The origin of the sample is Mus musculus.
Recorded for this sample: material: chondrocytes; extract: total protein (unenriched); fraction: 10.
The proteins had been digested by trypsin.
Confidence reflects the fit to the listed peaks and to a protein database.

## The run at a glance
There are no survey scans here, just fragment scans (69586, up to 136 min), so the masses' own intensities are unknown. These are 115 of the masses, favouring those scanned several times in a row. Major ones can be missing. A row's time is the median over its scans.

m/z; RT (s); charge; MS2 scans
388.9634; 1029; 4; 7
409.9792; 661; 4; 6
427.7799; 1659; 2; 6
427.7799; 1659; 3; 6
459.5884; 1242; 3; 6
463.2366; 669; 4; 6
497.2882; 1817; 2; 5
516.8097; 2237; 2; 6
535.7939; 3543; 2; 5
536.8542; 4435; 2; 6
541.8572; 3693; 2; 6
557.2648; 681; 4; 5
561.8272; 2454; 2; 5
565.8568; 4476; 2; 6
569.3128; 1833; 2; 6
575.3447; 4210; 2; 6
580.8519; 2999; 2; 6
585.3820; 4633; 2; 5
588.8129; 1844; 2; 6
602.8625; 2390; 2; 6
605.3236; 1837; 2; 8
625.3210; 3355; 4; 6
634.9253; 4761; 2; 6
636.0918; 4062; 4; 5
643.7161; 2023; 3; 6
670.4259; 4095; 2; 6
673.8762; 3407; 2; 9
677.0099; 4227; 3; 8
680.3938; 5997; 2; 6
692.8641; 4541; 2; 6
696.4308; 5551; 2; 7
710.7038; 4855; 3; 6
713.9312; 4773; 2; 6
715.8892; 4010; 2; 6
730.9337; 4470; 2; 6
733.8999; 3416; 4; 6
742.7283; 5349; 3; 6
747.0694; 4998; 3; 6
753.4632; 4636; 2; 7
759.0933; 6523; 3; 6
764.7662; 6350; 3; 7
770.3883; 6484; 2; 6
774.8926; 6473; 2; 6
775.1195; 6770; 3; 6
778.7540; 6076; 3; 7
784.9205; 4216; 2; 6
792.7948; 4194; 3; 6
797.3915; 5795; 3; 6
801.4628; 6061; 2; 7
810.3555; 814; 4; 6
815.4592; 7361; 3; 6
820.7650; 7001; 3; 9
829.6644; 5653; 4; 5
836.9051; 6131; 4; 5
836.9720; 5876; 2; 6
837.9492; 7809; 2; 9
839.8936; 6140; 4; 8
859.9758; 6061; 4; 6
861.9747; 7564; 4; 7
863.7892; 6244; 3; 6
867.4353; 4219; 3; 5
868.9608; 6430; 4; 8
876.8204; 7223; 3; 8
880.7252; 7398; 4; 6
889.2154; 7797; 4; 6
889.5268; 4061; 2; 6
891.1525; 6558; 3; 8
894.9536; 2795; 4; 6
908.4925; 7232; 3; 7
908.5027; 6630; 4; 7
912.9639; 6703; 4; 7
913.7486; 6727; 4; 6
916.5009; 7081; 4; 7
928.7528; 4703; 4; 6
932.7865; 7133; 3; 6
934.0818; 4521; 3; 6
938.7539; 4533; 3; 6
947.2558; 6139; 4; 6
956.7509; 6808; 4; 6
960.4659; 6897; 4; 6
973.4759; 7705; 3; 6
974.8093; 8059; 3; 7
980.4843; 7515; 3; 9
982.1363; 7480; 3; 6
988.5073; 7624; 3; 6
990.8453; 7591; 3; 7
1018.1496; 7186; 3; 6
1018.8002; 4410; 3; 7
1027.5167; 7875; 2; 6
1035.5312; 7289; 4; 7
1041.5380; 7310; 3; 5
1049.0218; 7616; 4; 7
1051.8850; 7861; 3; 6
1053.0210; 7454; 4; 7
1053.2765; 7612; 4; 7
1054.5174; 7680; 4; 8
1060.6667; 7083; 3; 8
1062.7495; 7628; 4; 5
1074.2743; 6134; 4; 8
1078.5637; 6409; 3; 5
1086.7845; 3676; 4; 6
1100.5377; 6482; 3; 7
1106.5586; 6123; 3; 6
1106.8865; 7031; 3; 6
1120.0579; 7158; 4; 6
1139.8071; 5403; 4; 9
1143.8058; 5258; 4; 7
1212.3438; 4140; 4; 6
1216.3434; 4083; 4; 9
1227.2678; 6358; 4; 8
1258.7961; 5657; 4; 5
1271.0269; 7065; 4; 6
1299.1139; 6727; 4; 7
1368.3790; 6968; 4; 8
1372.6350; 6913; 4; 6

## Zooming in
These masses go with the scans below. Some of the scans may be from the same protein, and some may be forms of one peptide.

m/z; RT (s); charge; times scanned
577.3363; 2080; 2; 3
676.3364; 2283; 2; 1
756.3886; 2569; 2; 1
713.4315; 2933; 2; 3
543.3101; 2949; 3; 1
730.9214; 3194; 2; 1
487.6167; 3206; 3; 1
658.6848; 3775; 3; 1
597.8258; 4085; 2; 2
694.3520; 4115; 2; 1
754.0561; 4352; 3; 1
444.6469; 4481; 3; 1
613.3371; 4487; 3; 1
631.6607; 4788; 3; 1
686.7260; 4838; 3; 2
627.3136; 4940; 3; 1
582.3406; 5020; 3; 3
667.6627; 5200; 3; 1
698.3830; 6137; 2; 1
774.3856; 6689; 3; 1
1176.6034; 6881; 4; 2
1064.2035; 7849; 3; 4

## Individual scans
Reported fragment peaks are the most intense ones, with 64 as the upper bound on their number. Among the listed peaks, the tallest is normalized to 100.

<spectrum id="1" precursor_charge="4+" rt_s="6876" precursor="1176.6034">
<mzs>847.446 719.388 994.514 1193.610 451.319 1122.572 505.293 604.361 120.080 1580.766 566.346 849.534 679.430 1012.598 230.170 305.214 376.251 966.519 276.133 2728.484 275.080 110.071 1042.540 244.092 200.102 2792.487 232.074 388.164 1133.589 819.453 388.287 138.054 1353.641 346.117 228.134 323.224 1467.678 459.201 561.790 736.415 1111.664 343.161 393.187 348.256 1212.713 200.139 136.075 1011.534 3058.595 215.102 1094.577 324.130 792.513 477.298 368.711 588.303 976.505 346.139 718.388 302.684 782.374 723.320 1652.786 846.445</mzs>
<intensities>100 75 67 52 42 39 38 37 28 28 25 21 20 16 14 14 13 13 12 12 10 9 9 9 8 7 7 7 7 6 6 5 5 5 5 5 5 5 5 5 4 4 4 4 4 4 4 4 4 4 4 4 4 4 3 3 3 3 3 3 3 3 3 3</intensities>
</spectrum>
Identified fragments: y1 +K(tmtpro) = 451.319; y2 +D = 566.346; y3 +L = 679.430; y4 +L = 792.513; y5 +G = 849.534; y6 +Y = 1012.598; y7 +V = 1111.664; y8 +T = 1212.713; b1 +(tmtpro)-A = 376.251; b2 +E = 505.293; b3 +V = 604.361; b4 +D = 719.388; b5 +Q = 847.446; b6 +F = 994.514; b7 +Q = 1122.572; b8 +A = 1193.610; b9 +C(cam) = 1353.641; b10 +N = 1467.678; b11 +L = 1580.766; b6-H2O = 976.505; a1 = 348.256; a2 = 477.298; a5 = 819.453; a6 = 966.519; a7 = 1094.577; int. QA = 200.102; int. NL-CO = 200.139; int. VD = 215.102; int. NL = 228.134; int. AC(cam) = 232.074; int. DQ = 244.092; int. C(cam)N = 275.080; int. QF = 276.133; int. VDQ = 343.161; int. AC(cam)N = 346.117; int. C(cam)NL = 388.164; int. PSHA = 393.187; int. AC(cam)NL = 459.201; H immonium = 110.071; F immonium = 120.080; Y immonium = 136.075; whole tag = 305.214
Candidate: (tmtpro)-AEVDQFQAC(cam)NLAQMPSHAVM(ox)VRPDTNIFTVYGLLDK(tmtpro)
Est. probability: 50%
Not ruled out: (tmtpro)-AEVDQFQAC(cam)NLAQM(ox)PSHAVMVRPDTNIFTVYGLLDK(tmtpro) - 50%
Localization is not certain.
Protein: Melanotransferrin (Meltf, Q9R0R1)

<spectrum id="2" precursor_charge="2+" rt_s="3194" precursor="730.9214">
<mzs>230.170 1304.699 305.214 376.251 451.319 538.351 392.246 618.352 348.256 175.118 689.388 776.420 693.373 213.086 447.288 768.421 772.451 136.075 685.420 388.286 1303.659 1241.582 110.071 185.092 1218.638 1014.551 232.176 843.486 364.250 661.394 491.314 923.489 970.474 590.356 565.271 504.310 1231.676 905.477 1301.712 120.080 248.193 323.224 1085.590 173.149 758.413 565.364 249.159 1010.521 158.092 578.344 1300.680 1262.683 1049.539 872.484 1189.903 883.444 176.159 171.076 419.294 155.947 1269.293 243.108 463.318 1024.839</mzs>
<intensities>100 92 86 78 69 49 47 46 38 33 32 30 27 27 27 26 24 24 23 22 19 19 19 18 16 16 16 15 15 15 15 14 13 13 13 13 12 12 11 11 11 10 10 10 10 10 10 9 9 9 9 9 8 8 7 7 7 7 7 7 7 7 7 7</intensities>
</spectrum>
Identified fragments: y1 +K(tmtpro) = 451.319; y2 +S = 538.351; y3 +F = 685.420; y4 +S = 772.451; y5 +A = 843.486; y7 +GN = 1014.551; y8 +A = 1085.590; b1 +(tmtpro)-A = 376.251; b2 +A = 447.288; b3 +G = 504.310; b4 +N = 618.352; b5 +A = 689.388; b6 +S = 776.420; b7 +F = 923.489; b8 +S = 1010.521; b6-H2O = 758.413; b7-H2O = 905.477; a1 = 348.256; a2 = 419.294; a4 = 590.356; a5 = 661.394; int. AGN = 243.108; F immonium = 120.080; whole tag = 305.214
Candidate: (tmtpro)-AAGNASFSK(tmtpro)
Est. probability: 99%
Protein: Histone deacetylase complex subunit SAP30 (Sap30, O88574)

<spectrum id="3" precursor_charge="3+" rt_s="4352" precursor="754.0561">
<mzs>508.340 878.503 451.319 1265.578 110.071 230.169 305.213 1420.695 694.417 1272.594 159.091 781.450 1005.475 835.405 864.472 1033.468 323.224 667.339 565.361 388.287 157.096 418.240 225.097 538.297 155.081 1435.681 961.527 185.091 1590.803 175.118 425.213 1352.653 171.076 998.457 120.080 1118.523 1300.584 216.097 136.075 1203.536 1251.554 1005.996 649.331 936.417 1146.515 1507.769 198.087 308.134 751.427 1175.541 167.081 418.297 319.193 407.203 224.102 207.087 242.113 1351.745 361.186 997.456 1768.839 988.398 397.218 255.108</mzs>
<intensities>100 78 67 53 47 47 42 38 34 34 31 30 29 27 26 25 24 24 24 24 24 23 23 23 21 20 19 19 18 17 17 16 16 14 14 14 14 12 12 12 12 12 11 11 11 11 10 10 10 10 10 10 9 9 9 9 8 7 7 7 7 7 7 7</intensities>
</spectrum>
Identified fragments: y1 +K(tmtpro) = 451.319; y2 +G = 508.340; y3 +W = 694.417; y4 +S = 781.450; y5 +P = 878.503; b2 +HS = 225.097; b4 +TV = 425.213; b5 +L = 538.297; b6 +E = 667.339; b9 +NTD = 997.456; b2-H2O = 207.087; b3-H2O = 308.134; b4-H2O = 407.203; b6-H2O = 649.331; b12-H2O = 1251.554; a4 = 397.218; H immonium = 110.071; W immonium = 159.091; whole tag = 305.213
Candidate: HSTVLENTDGNTLPSWGK(tmtpro)
Est. probability: 99%
Protein: Melanotransferrin (Meltf, Q9R0R1)

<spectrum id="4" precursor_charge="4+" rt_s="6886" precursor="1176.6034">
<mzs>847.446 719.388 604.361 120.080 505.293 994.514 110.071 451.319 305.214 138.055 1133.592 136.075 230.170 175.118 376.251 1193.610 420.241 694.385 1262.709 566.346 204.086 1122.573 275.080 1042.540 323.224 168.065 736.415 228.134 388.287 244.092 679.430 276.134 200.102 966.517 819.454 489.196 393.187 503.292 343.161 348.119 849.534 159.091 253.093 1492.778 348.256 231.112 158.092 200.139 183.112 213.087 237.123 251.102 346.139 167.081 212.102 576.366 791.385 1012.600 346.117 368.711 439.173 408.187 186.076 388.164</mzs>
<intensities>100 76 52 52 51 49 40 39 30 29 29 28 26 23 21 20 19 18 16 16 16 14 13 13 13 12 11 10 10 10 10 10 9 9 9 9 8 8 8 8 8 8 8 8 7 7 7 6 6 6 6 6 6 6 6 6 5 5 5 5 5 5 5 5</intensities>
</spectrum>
Identified fragments: y1 +K(tmtpro) = 451.319; y2 +D = 566.346; y3 +L = 679.430; y5 +GL = 849.534; y6 +Y = 1012.600; b1 +(tmtpro)-A = 376.251; b2 +E = 505.293; b3 +V = 604.361; b4 +D = 719.388; b5 +Q = 847.446; b6 +F = 994.514; b7 +Q = 1122.573; b8 +A = 1193.610; a1 = 348.256; a3 = 576.366; a5 = 819.454; a6 = 966.517; int. QA = 200.102; int. NL-CO = 200.139; int. PD = 213.087; int. NL = 228.134; int. DQ = 244.092; int. C(cam)N = 275.080; int. QF = 276.134; int. VDQ = 343.161; int. AC(cam)N = 346.117; int. C(cam)NL = 388.164; int. PSHA = 393.187; H immonium = 110.071; F immonium = 120.080; Y immonium = 136.075; whole tag = 305.214
Candidate: (tmtpro)-AEVDQFQAC(cam)NLAQMPSHAVM(ox)VRPDTNIFTVYGLLDK(tmtpro)
Est. probability: 45%
Not ruled out: (tmtpro)-AEVDQFQAC(cam)NLAQM(ox)PSHAVMVRPDTNIFTVYGLLDK(tmtpro) - 40%
Localization is not certain.
Protein: Melanotransferrin (Meltf, Q9R0R1)

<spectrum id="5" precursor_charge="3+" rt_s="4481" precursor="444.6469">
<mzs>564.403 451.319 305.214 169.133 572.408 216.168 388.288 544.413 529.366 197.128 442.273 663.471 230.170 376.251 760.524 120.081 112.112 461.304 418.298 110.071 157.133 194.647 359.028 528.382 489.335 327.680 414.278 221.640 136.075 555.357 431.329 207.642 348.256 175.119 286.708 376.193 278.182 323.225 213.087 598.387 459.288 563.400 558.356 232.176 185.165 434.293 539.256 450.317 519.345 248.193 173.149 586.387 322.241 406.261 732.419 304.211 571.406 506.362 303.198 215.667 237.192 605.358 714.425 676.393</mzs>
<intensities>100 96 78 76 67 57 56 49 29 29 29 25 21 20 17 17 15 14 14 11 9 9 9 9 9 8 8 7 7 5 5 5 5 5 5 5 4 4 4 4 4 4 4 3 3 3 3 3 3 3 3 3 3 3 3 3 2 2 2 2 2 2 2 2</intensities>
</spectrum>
Identified fragments: nothing assigned
Candidate: not identified

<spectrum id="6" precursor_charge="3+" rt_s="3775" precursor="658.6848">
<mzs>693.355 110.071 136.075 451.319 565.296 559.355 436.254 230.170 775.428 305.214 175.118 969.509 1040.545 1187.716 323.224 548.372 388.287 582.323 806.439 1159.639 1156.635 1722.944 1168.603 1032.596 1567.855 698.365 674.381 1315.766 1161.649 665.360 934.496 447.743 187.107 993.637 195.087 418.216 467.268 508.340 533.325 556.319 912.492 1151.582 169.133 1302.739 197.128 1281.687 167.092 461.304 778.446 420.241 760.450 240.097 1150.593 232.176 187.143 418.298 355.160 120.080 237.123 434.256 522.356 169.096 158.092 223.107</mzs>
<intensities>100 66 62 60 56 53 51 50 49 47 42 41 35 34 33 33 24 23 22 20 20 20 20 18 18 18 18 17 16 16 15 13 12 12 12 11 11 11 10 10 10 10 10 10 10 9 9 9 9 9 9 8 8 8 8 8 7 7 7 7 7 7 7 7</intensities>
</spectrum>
Identified fragments: y1 +R = 175.118; y5 = 559.355; y6 +D = 674.381; y7 +T = 775.428; y8 +H = 912.492; y9 +G = 969.509; y10 +A = 1040.545; y11 +Q = 1168.603; y12 +I = 1281.687; b1 +(tmtpro)-M = 436.254; b2 +E = 565.296; b3 +Q = 693.355; b4 +I = 806.439; b5 +Q = 934.496; y1-NH3 = 158.092; y8-H2O++ = 447.743; y11-H2O = 1150.593; y11-NH3 = 1151.582; a3 = 665.360; a4 = 778.446; int. GH-CO = 167.092; int. GH = 195.087; H immonium = 110.071; whole tag = 305.214
Candidate: (tmtpro)-MEQIQAGHTDAVTLR
Est. probability: 99%
Protein: Melanotransferrin (Meltf, Q9R0R1)

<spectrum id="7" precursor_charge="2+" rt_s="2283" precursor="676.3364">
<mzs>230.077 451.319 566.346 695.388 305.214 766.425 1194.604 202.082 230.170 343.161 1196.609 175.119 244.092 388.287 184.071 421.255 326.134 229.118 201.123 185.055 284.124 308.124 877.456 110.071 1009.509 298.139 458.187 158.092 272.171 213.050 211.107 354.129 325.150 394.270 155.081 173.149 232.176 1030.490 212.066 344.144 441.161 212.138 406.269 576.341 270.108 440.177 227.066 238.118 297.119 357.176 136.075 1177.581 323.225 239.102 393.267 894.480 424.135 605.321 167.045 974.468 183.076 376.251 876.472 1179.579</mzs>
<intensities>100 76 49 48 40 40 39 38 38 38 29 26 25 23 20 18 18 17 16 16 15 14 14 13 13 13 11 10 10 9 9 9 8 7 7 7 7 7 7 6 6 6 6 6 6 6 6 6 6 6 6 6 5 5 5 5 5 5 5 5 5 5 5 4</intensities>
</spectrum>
Identified fragments: y1 +K(tmtpro) = 451.319; y2 +D = 566.346; y3 +E = 695.388; y4 +A = 766.425; y5 +Q = 894.480; y6 +D = 1009.509; b2 +ND = 230.077; b3 +L = 343.161; b4 +D = 458.187; y5-H2O = 876.472; y5-NH3 = 877.456; b2-H2O = 212.066; b2-NH3 = 213.050; b3-H2O = 325.150; b3-NH3 = 326.134; b4-H2O = 440.177; b4-NH3 = 441.161; a2 = 202.082; int. DL-CO = 201.123; int. DL = 229.118; int. DQ = 244.092; int. DLD = 344.144; int. LDQ = 357.176; whole tag = 305.214
Candidate: NDLDQAEDK(tmtpro)
Est. probability: 99%
Protein: Isoform 3 of Rab GTPase-activating protein 1-like (Rabgap1l, A6H6A9-3) (or a close relative)

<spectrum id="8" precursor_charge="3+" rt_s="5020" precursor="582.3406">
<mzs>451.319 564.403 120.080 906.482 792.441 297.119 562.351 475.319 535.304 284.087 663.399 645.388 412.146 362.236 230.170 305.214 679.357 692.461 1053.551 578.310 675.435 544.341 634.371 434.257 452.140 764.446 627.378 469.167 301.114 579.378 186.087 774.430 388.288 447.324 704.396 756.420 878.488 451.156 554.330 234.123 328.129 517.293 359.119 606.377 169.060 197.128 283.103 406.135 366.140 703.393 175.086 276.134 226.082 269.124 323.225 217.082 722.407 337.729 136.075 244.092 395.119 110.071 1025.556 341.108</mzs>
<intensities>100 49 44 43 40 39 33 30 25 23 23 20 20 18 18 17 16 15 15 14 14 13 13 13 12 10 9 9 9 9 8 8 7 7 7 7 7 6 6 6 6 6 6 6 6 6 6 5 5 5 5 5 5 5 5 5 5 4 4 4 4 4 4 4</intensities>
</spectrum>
Identified fragments: y1 +K(tmtpro) = 451.319; y2 +I = 564.403; y3 +Q = 692.461; b1 +(tmtpro)-G = 362.236; b2 +L = 475.319; b3 +S = 562.351; b4 +T = 663.399; b5 +E = 792.441; b6 +N = 906.482; b7 +F = 1053.551; y3-NH3 = 675.435; b3-H2O = 544.341; b4-H2O = 645.388; b5-H2O = 774.430; a2 = 447.324; a5 = 764.446; a6 = 878.488; a7 = 1025.556; int. EN-H2O = 226.082; int. EN = 244.092; int. FQ = 276.134; F immonium = 120.080; whole tag = 305.214
Candidate: (tmtpro)-GLSTENFQIK(tmtpro)
Est. probability: 99%
Protein: Tetratricopeptide repeat protein 1 (Ttc1, Q91Z38)

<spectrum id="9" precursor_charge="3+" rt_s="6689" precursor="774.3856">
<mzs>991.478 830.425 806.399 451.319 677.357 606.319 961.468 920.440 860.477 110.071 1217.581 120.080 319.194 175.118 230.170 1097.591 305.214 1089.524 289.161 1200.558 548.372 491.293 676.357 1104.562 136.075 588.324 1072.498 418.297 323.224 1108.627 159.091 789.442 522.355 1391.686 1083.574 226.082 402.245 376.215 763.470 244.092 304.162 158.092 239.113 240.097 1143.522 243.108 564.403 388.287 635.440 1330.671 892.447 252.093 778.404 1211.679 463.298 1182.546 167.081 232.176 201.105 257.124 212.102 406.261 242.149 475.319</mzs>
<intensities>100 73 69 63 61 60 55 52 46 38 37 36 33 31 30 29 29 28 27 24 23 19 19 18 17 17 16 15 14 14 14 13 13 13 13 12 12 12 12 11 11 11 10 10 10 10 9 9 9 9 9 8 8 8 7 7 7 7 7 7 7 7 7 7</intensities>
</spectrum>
Identified fragments: y1 +R = 175.118; y3 +GG = 289.161; y4 +L = 402.245; y5 +W = 588.324; y8 +GGQ = 830.425; y9 +M = 961.468; y10 +Q = 1089.524; y11 +Q = 1217.581; y12 +I = 1330.671; b1 +(tmtpro)-W = 491.293; b2 +D = 606.319; b3 +A = 677.357; b4 +E = 806.399; b5 +N = 920.440; b6 +A = 991.478; b7 +I = 1104.562; y1-NH3 = 158.092; y10-NH3 = 1072.498; y11-NH3 = 1200.558; a1 = 463.298; a4 = 778.404; a5 = 892.447; int. EN-H2O = 226.082; int. IQ = 242.149; int. GGQ = 243.108; int. EN = 244.092; int. QQ = 257.124; W immonium = 159.091; whole tag = 305.214
Candidate: (tmtpro)-WDAENAIQQMGGQWLGGR
Est. probability: 99%
Protein: Cytotoxic granule associated RNA binding protein TIA1 (Tia1, P52912)

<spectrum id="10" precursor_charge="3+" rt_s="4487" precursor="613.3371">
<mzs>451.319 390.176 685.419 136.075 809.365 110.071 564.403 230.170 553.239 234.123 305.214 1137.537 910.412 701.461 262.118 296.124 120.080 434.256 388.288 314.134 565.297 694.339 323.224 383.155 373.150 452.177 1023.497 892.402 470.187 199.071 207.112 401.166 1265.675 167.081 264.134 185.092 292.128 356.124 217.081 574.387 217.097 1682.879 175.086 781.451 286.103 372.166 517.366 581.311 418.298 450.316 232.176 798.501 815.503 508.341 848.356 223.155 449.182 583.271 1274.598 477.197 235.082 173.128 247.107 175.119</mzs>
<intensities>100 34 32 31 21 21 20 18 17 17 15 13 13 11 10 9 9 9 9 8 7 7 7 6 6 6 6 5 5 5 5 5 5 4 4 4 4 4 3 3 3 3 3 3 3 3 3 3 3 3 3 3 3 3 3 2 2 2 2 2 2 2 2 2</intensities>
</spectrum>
Identified fragments: y1 +K(tmtpro) = 451.319; y2 +L = 564.403; y3 +H = 701.461; y4 +N = 815.503; b1 +(tmtpro)-E = 434.256; b2 +M = 565.297; b3 +E = 694.339; b4 +D = 809.365; b5 +T = 910.412; b6 +L = 1023.497; b7 +N = 1137.537; b8 +H = 1274.598; b5-H2O = 892.402; int. DT-H2O = 199.071; int. DT = 217.081; H immonium = 110.071; whole tag = 305.214
Candidate: (tmtpro)-EMEDTLNHLK(tmtpro)
Est. probability: 99%
Protein: Insulin-like growth factor-binding protein 3 (Igfbp3, P47878)

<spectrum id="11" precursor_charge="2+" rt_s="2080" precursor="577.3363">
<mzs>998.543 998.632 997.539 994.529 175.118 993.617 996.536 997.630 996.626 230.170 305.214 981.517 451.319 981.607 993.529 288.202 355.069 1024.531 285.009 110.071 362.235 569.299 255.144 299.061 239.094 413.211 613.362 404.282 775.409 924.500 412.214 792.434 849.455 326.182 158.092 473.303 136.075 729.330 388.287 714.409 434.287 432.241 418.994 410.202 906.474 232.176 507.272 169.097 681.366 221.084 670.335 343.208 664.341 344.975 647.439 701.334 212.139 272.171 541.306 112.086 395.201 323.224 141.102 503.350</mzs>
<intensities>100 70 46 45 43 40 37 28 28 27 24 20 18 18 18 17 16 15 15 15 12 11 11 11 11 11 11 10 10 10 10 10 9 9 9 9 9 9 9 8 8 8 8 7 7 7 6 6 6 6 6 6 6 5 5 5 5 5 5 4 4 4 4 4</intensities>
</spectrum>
Identified fragments: y1 +R = 175.118; y3 +PA = 343.208; y5 +PT = 541.306; y8 +PPG = 792.434; b1 +(tmtpro)-G = 362.235; b4 +PPG = 613.362; y1-NH3 = 158.092; y3-NH3 = 326.182; y8-NH3 = 775.409; R-NH3 immonium = 112.086; whole tag = 305.214
Candidate: (tmtpro)-GPPGPTPAR
Est. probability: 50%
Not ruled out: (tmtpro)-PAPSGPAPR - 20%
The fragments do not clearly separate these candidates.
Protein: Kinetochore-associated protein 1 (Kntc1, Q8C3Y4), if the peptide is right

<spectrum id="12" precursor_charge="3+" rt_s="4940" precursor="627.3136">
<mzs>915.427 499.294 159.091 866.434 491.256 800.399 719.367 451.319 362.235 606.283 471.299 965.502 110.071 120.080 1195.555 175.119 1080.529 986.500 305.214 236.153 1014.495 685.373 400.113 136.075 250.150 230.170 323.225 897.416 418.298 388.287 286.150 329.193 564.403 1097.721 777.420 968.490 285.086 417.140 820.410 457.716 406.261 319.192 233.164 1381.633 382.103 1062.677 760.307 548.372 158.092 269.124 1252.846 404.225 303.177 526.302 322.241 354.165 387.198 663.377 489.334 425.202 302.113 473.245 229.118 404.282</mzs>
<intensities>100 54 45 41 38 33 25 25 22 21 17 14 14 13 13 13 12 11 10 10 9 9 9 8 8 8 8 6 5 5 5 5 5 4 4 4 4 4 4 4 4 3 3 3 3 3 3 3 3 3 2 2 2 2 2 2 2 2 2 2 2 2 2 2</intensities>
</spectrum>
Identified fragments: y1 +R = 175.119; y2 +Q = 303.177; y3 +T = 404.225; y4 +S = 491.256; y5 +D = 606.283; y6 +L = 719.367; y7 +F = 866.434; y8 +V = 965.502; y9 +D = 1080.529; y10 +D = 1195.555; y11 +W = 1381.633; b1 +(tmtpro)-G = 362.235; b2 +H = 499.294; b2++ = 250.150; b3 +W = 685.373; b4 +D = 800.399; b5 +D = 915.427; b6 +V = 1014.495; y1-NH3 = 158.092; y2-NH3 = 286.150; y3-NH3 = 387.198; y4-H2O = 473.245; b5-H2O = 897.416; a2 = 471.299; a6 = 986.500; int. LD = 229.118; int. WD = 302.113; int. WDD = 417.140; H immonium = 110.071; F immonium = 120.080; W immonium = 159.091; whole tag = 305.214
Candidate: (tmtpro)-GHWDDVFLDSTQR
Est. probability: 99%
Protein: RNA polymerase II-associated protein 3 (Rpap3, Q9D706)

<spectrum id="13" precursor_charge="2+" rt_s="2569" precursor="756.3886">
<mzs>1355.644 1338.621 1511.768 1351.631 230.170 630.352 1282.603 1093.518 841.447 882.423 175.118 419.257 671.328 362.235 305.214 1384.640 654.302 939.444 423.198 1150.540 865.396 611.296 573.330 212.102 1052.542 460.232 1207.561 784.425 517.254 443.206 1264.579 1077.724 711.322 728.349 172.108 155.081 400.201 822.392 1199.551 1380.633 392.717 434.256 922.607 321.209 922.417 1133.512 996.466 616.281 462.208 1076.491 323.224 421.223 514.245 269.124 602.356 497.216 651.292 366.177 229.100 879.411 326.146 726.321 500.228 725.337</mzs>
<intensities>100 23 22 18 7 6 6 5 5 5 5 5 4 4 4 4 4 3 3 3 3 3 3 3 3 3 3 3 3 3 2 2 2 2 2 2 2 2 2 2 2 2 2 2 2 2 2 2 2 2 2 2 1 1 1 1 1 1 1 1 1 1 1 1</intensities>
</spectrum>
Identified fragments: y1 +R = 175.118; y4 +PMG = 460.232; y5 +G = 517.254; y7 +PG = 671.328; y8 +G = 728.349; y10 +PG = 882.423; y11 +G = 939.444; y12 +G = 996.466; y13 +P = 1093.518; y14 +G = 1150.540; b1 +(tmtpro)-G = 362.235; b2 +G = 419.257; b4 +PG = 573.330; b5 +G = 630.352; b7 +PG = 784.425; b8 +G = 841.447; b11 +PGG = 1052.542; y4-NH3 = 443.206; y5-NH3 = 500.228; y7-NH3 = 654.302; y8-NH3 = 711.322; y10-NH3 = 865.396; y11-NH3 = 922.417; y13-NH3 = 1076.491; y14-NH3 = 1133.512; a5 = 602.356; precursor = 1511.768; int. GPG = 212.102; int. GPGG = 269.124; int. PGGPG = 366.177; int. PGGPGG = 423.198; int. PGGPMG = 497.216; whole tag = 305.214
Candidate: (tmtpro)-GGPGGPGGPGGPMGR
Est. probability: 99%
Protein: RNA-binding protein EWS (Ewsr1, Q61545)

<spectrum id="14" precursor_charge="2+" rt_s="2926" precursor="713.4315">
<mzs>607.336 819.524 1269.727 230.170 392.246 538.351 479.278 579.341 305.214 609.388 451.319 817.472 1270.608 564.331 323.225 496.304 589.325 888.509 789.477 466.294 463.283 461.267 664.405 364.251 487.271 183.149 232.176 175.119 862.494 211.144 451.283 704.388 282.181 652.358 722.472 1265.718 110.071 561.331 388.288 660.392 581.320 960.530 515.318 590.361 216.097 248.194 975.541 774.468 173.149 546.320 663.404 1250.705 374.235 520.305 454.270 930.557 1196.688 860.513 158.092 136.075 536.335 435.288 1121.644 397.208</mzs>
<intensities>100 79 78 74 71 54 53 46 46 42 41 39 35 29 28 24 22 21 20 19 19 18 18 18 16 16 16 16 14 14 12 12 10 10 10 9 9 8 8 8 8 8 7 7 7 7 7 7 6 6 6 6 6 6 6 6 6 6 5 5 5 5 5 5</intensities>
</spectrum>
Identified fragments: y1 +K(tmtpro) = 451.319; y2 +S = 538.351; y3 +A = 609.388; y4 +L = 722.472; y5 +P = 819.524; b1 +(tmtpro)-S = 392.246; b2 +S = 479.278; b3 +Q = 607.336; b4 +P = 704.388; b5 +L = 817.472; b6 +A = 888.509; b7 +S = 975.541; y6-NH3 = 930.557; b2-H2O = 461.267; b3-H2O = 589.325; a1 = 364.251; a2 = 451.283; a3 = 579.341; a5 = 789.477; a6 = 860.513; int. PL-CO = 183.149; int. PL = 211.144; int. SQ = 216.097; int. PLA = 282.181; whole tag = 305.214
Candidate: (tmtpro)-SSQPLASK(tmtpro)
Est. probability: 99%
Protein: High mobility group protein HMG-I/HMG-Y (Hmga1, P17095)

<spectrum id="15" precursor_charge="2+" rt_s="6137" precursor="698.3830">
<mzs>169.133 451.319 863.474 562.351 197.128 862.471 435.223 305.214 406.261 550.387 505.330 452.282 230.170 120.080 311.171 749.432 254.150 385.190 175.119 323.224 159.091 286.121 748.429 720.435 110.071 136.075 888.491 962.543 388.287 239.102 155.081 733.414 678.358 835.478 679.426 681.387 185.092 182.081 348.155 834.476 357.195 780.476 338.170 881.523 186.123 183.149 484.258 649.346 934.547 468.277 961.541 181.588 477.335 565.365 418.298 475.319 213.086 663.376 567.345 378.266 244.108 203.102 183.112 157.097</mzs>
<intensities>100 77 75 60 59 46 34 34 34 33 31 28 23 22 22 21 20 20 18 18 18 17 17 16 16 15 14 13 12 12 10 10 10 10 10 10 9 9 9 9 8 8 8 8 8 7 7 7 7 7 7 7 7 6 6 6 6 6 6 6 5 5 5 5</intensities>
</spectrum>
Identified fragments: y1 +Y = 182.081; y2 +G = 239.102; y3 +V = 338.170; y4 +P = 435.223; b1 +(tmtpro)-T = 406.261; b2 +V = 505.330; b3 +G = 562.351; b4 +W = 748.429; b5 +N = 862.471; b6 +V = 961.541; a1 = 378.266; a2 = 477.335; a4 = 720.435; a5 = 834.476; int. PVG = 254.150; int. NVP = 311.171; Y immonium = 136.075; W immonium = 159.091; whole tag = 305.214
Candidate: (tmtpro)-TVGWNVPVGY
Est. probability: 99%
Protein: Melanotransferrin (Meltf, Q9R0R1)

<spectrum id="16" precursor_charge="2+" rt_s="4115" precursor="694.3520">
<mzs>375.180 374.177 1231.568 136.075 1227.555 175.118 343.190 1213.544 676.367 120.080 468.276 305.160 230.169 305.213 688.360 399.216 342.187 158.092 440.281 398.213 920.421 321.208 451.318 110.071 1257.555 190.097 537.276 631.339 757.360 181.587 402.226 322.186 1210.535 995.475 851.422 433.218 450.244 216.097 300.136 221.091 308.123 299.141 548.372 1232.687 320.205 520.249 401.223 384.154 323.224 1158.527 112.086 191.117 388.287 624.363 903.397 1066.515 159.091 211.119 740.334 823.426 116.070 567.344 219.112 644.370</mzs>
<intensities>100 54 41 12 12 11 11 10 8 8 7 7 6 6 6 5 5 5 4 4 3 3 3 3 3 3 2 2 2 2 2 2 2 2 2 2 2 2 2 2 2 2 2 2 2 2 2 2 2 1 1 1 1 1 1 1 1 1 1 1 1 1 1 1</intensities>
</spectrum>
Identified fragments: y1 +R = 175.118; y2 +F = 322.186; y4 +GA = 450.244; y5 +S = 537.276; y7 +GY = 757.360; y8 +Y = 920.421; b1 +(tmtpro)-Y = 468.276; b2 +Y = 631.339; b3 +G = 688.360; b4 +Y = 851.422; b6 +SG = 995.475; b7 +A = 1066.515; y1-NH3 = 158.092; y2-NH3 = 305.160; y4-NH3 = 433.218; y5-NH3 = 520.249; y7-NH3 = 740.334; y8-NH3 = 903.397; a1 = 440.281; a4 = 823.426; int. SGA = 216.097; int. GYS = 308.123; int. YGY = 384.154; R-NH3 immonium = 112.086; F immonium = 120.080; Y immonium = 136.075; whole tag = 305.213
Candidate: (tmtpro)-YYGYSGAFR
Est. probability: 99%
Protein: Melanotransferrin (Meltf, Q9R0R1)

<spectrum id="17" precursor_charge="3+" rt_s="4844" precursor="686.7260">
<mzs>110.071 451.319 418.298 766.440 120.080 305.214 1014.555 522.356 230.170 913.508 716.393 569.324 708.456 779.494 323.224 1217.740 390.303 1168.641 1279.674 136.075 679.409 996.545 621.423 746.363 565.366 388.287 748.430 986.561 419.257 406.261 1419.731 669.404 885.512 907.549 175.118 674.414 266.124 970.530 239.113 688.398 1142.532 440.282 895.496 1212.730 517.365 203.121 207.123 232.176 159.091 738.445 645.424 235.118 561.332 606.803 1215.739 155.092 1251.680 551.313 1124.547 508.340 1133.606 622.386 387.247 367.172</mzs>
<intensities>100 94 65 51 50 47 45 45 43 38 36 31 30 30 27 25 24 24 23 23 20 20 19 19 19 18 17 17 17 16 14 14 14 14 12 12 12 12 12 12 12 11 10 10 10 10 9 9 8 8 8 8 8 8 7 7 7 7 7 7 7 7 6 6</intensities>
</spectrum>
Identified fragments: y1 +K(tmtpro) = 451.319; y2 +A = 522.356; y3 +V = 621.423; y4 +S = 708.456; y5 +A = 779.494; y6 +Q = 907.549; b1 +(tmtpro)-L = 418.298; b2 +F = 565.366; b3 +G = 622.386; b4 +G = 679.409; b5 +S = 766.440; b6 +F = 913.508; b7 +T = 1014.555; b9 +HQ = 1279.674; b5-H2O = 748.430; b6-H2O = 895.496; b7-H2O = 996.545; b8-H2O = 1133.606; b11-H2O = 1419.731; a1 = 390.303; a5 = 738.445; a6 = 885.512; a7 = 986.561; a9 = 1251.680; int. TH = 239.113; int. HQ = 266.124; int. THQ = 367.172; H immonium = 110.071; F immonium = 120.080; whole tag = 305.214
Candidate: (tmtpro)-LFGGSFTHQASVAK(tmtpro)
Est. probability: 99%
Protein: Tripeptidyl-peptidase 1 (Tpp1, O89023)

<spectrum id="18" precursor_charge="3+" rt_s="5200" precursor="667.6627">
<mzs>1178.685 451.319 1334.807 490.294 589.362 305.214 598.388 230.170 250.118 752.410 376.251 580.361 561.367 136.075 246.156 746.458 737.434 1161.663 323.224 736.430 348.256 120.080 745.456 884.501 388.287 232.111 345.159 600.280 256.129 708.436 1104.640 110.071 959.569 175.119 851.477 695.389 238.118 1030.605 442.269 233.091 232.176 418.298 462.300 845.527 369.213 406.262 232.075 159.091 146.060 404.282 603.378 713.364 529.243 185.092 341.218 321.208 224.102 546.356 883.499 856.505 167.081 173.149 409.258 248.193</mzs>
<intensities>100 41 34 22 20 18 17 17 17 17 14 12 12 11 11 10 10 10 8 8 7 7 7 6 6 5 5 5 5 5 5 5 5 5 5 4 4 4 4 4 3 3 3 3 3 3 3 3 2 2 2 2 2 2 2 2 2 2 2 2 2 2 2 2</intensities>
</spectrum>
Identified fragments: y1 +K(tmtpro) = 451.319; y2 +E = 580.361; y3 +D = 695.389; y4 +G = 752.410; y5 +V = 851.477; a2 = 250.118; Y immonium = 136.075; whole tag = 305.214
Candidate: NYPSALC(cam)ALC(cam)VGDEK(tmtpro)
Est. probability: 85%
Protein: Melanotransferrin (Meltf, Q9R0R1)

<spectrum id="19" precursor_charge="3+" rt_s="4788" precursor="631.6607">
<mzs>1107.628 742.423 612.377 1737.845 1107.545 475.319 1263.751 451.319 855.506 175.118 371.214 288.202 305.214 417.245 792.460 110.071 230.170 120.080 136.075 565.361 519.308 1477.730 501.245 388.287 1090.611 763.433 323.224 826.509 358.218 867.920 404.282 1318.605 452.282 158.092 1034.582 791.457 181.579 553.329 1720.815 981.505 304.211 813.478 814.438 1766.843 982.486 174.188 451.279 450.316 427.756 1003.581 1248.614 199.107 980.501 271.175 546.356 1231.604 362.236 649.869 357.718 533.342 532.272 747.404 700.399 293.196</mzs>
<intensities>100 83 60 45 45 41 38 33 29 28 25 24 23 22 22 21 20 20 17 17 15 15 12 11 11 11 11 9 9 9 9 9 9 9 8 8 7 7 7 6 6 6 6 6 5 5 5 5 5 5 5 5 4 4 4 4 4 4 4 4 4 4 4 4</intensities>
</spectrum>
Identified fragments: y1 +R = 175.118; y2 +L = 288.202; y3 +E = 417.245; y4 +D = 532.272; y8 = 980.501; b8 = 1248.614; y1-NH3 = 158.092; y2-NH3 = 271.175; b6-H2O = 982.486; F immonium = 120.080; Y immonium = 136.075; whole tag = 305.214
Candidate: (tmtpro)-RDSSYSFTLDELR
Est. probability: 90%
Protein: Melanotransferrin (Meltf, Q9R0R1)

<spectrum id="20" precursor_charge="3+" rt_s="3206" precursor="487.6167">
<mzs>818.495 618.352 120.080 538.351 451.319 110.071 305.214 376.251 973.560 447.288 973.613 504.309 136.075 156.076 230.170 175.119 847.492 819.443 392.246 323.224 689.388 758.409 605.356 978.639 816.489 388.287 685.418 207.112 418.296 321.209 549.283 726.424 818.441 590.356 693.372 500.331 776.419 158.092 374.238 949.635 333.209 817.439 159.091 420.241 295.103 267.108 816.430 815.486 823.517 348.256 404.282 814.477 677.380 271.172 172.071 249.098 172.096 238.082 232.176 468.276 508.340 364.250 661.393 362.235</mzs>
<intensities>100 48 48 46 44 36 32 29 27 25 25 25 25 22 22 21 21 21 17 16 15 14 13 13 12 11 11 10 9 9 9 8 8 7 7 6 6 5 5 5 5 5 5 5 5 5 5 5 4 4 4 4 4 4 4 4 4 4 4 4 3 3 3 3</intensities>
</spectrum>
The same neutral mass as scan 2, in a different charge state and at about the same time. Recurring here: scan 2's b2, b3, b4, b5, b6, y1, y2 and y3.
Identified fragments: y1 +K(tmtpro) = 451.319; y2 +S = 538.351; y3 +F = 685.418; b1 +(tmtpro)-A = 376.251; b2 +A = 447.288; b3 +G = 504.309; b4 +N = 618.352; b5 +A = 689.388; b6 +S = 776.419; b6-H2O = 758.409; a1 = 348.256; a4 = 590.356; a5 = 661.393; F immonium = 120.080; whole tag = 305.214
Candidate: (tmtpro)-AAGNASFSK(tmtpro)
Est. probability: 99%
Protein: Histone deacetylase complex subunit SAP30 (Sap30, O88574)

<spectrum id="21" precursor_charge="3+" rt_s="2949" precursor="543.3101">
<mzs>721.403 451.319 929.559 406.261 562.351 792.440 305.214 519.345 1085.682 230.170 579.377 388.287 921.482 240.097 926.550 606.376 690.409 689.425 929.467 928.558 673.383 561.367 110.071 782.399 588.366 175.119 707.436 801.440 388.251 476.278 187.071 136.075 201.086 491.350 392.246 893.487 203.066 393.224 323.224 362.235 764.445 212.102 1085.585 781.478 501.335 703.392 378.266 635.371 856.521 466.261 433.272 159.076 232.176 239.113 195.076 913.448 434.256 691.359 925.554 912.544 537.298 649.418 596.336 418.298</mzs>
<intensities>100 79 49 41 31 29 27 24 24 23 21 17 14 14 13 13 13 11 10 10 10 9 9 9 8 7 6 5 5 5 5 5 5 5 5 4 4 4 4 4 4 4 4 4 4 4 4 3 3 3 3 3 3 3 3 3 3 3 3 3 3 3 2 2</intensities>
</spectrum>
Identified fragments: y1 +K(tmtpro) = 451.319; y2 +Q = 579.377; y3 +Q = 707.436; b1 +(tmtpro)-T = 406.261; b2 +I = 519.345; b3 +S = 606.376; b4 +D = 721.403; b5 +A = 792.440; b6 +E = 921.482; y2-H2O = 561.367; y2-NH3 = 562.351; y3-H2O = 689.425; y3-NH3 = 690.409; b2-H2O = 501.335; b3-H2O = 588.366; b4-H2O = 703.392; a1 = 378.266; a2 = 491.350; a5 = 764.445; a6 = 893.487; int. DA-CO = 159.076; int. DA = 187.071; int. AE = 201.086; int. SD = 203.066; whole tag = 305.214
Candidate: (tmtpro)-TISDAEQQK(tmtpro)
Est. probability: 99%
Protein: Melanotransferrin (Meltf, Q9R0R1)

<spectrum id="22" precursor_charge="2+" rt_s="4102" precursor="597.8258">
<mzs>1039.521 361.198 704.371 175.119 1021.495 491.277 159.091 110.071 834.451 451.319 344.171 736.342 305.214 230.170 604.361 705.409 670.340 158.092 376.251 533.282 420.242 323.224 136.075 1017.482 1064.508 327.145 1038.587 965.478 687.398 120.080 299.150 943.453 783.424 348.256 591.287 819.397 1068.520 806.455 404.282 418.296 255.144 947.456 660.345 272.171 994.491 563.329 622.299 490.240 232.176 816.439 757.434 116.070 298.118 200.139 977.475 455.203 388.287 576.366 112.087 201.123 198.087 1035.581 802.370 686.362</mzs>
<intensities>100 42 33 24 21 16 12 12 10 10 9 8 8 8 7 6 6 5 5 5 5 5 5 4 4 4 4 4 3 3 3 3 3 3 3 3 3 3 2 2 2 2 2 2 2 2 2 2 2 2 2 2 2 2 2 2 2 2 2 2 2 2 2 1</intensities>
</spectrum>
Identified fragments: y1 +R = 175.119; y2 +W = 361.198; y3 +E = 490.240; y4 +T = 591.287; y5 +I = 704.371; y6 +D = 819.397; b1 +(tmtpro)-A = 376.251; b2 +D = 491.277; b3 +I = 604.361; b4 +T = 705.409; b5 +E = 834.451; y1-NH3 = 158.092; y2-NH3 = 344.171; y5-H2O = 686.362; y6-NH3 = 802.370; b4-H2O = 687.398; b5-H2O = 816.439; a1 = 348.256; a3 = 576.366; a5 = 806.455; R-NH3 immonium = 112.087; W immonium = 159.091; whole tag = 305.214
Candidate: (tmtpro)-ADITEWR
Est. probability: 99%
Protein: Melanotransferrin (Meltf, Q9R0R1)

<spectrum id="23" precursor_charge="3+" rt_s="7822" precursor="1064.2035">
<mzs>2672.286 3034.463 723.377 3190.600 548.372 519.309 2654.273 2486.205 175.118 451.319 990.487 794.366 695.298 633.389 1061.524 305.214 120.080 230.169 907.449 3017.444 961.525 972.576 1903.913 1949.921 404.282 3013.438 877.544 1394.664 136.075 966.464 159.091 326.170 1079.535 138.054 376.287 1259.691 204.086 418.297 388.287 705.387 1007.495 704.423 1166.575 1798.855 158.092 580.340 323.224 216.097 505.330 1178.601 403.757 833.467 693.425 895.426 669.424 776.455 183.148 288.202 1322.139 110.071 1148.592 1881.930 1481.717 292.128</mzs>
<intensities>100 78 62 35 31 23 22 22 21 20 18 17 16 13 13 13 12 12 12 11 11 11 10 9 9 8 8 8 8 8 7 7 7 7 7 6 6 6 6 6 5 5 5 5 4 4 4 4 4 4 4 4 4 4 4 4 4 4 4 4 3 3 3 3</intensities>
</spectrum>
Identified fragments: y1 +K(tmtpro) = 451.319; y2 +P = 548.372; y4 +NN = 776.455; y6 +PV = 972.576; b3 +(tmtpro)-DC(cam)D = 695.298; b4 +V = 794.366; b5 +L = 907.449; b7 +TA = 1079.535; b8 +V = 1178.601; b6-H2O = 990.487; b7-H2O = 1061.524; precursor = 3190.600; F immonium = 120.080; whole tag = 305.214
Candidate: (tmtpro)-DC(cam)DVLTAVSQFFNASC(cam)VPVNNPK(tmtpro)
Est. probability: 90%
Protein: Melanotransferrin (Meltf, Q9R0R1)

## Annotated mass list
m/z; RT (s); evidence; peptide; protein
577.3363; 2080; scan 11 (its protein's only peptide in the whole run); (tmtpro)-GPPGPTPAR (uncertain); Kntc1, if the peptide is right (rests on one peptide)
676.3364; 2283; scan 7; NDLDQAEDK(tmtpro); Rabgap1l (or a close relative)
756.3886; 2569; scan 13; (tmtpro)-GGPGGPGGPGGPMGR; Ewsr1
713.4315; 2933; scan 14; (tmtpro)-SSQPLASK(tmtpro); Hmga1
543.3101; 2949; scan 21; (tmtpro)-TISDAEQQK(tmtpro); Meltf
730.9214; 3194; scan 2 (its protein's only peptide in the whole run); (tmtpro)-AAGNASFSK(tmtpro); Sap30 (rests on one peptide)
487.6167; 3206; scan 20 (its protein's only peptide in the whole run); (tmtpro)-AAGNASFSK(tmtpro); Sap30 (rests on one peptide)
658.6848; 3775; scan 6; (tmtpro)-MEQIQAGHTDAVTLR; Meltf
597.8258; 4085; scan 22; (tmtpro)-ADITEWR; Meltf
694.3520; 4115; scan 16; (tmtpro)-YYGYSGAFR; Meltf
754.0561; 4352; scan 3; HSTVLENTDGNTLPSWGK(tmtpro); Meltf
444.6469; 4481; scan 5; unlabelled; -
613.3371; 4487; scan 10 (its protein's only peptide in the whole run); (tmtpro)-EMEDTLNHLK(tmtpro); Igfbp3 (rests on one peptide)
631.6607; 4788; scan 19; (tmtpro)-RDSSYSFTLDELR; Meltf
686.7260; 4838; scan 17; (tmtpro)-LFGGSFTHQASVAK(tmtpro); Tpp1
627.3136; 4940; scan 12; (tmtpro)-GHWDDVFLDSTQR; Rpap3
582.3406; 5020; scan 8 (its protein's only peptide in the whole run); (tmtpro)-GLSTENFQIK(tmtpro); Ttc1 (rests on one peptide)
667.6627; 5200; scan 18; NYPSALC(cam)ALC(cam)VGDEK(tmtpro); Meltf
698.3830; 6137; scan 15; (tmtpro)-TVGWNVPVGY; Meltf
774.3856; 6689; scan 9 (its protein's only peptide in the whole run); (tmtpro)-WDAENAIQQMGGQWLGGR; Tia1 (rests on one peptide)
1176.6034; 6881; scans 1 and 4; (tmtpro)-AEVDQFQAC(cam)NLAQMPSHAVM(ox)VRPDTNIFTVYGLLDK(tmtpro) (site uncertain); Meltf
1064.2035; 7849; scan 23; (tmtpro)-DC(cam)DVLTAVSQFFNASC(cam)VPVNNPK(tmtpro); Meltf

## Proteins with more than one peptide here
- Scans 1, 3, 4, 6, 15, 16, 18, 19, 21, 22 and 23: 10 peptides of Melanotransferrin (Meltf, Q9R0R1). These scans cover residues 27-35, 137-146, 229-246, 263-269, 407-421, 459-471, 503-540, 553-561 and 609-644 of its 738 residues.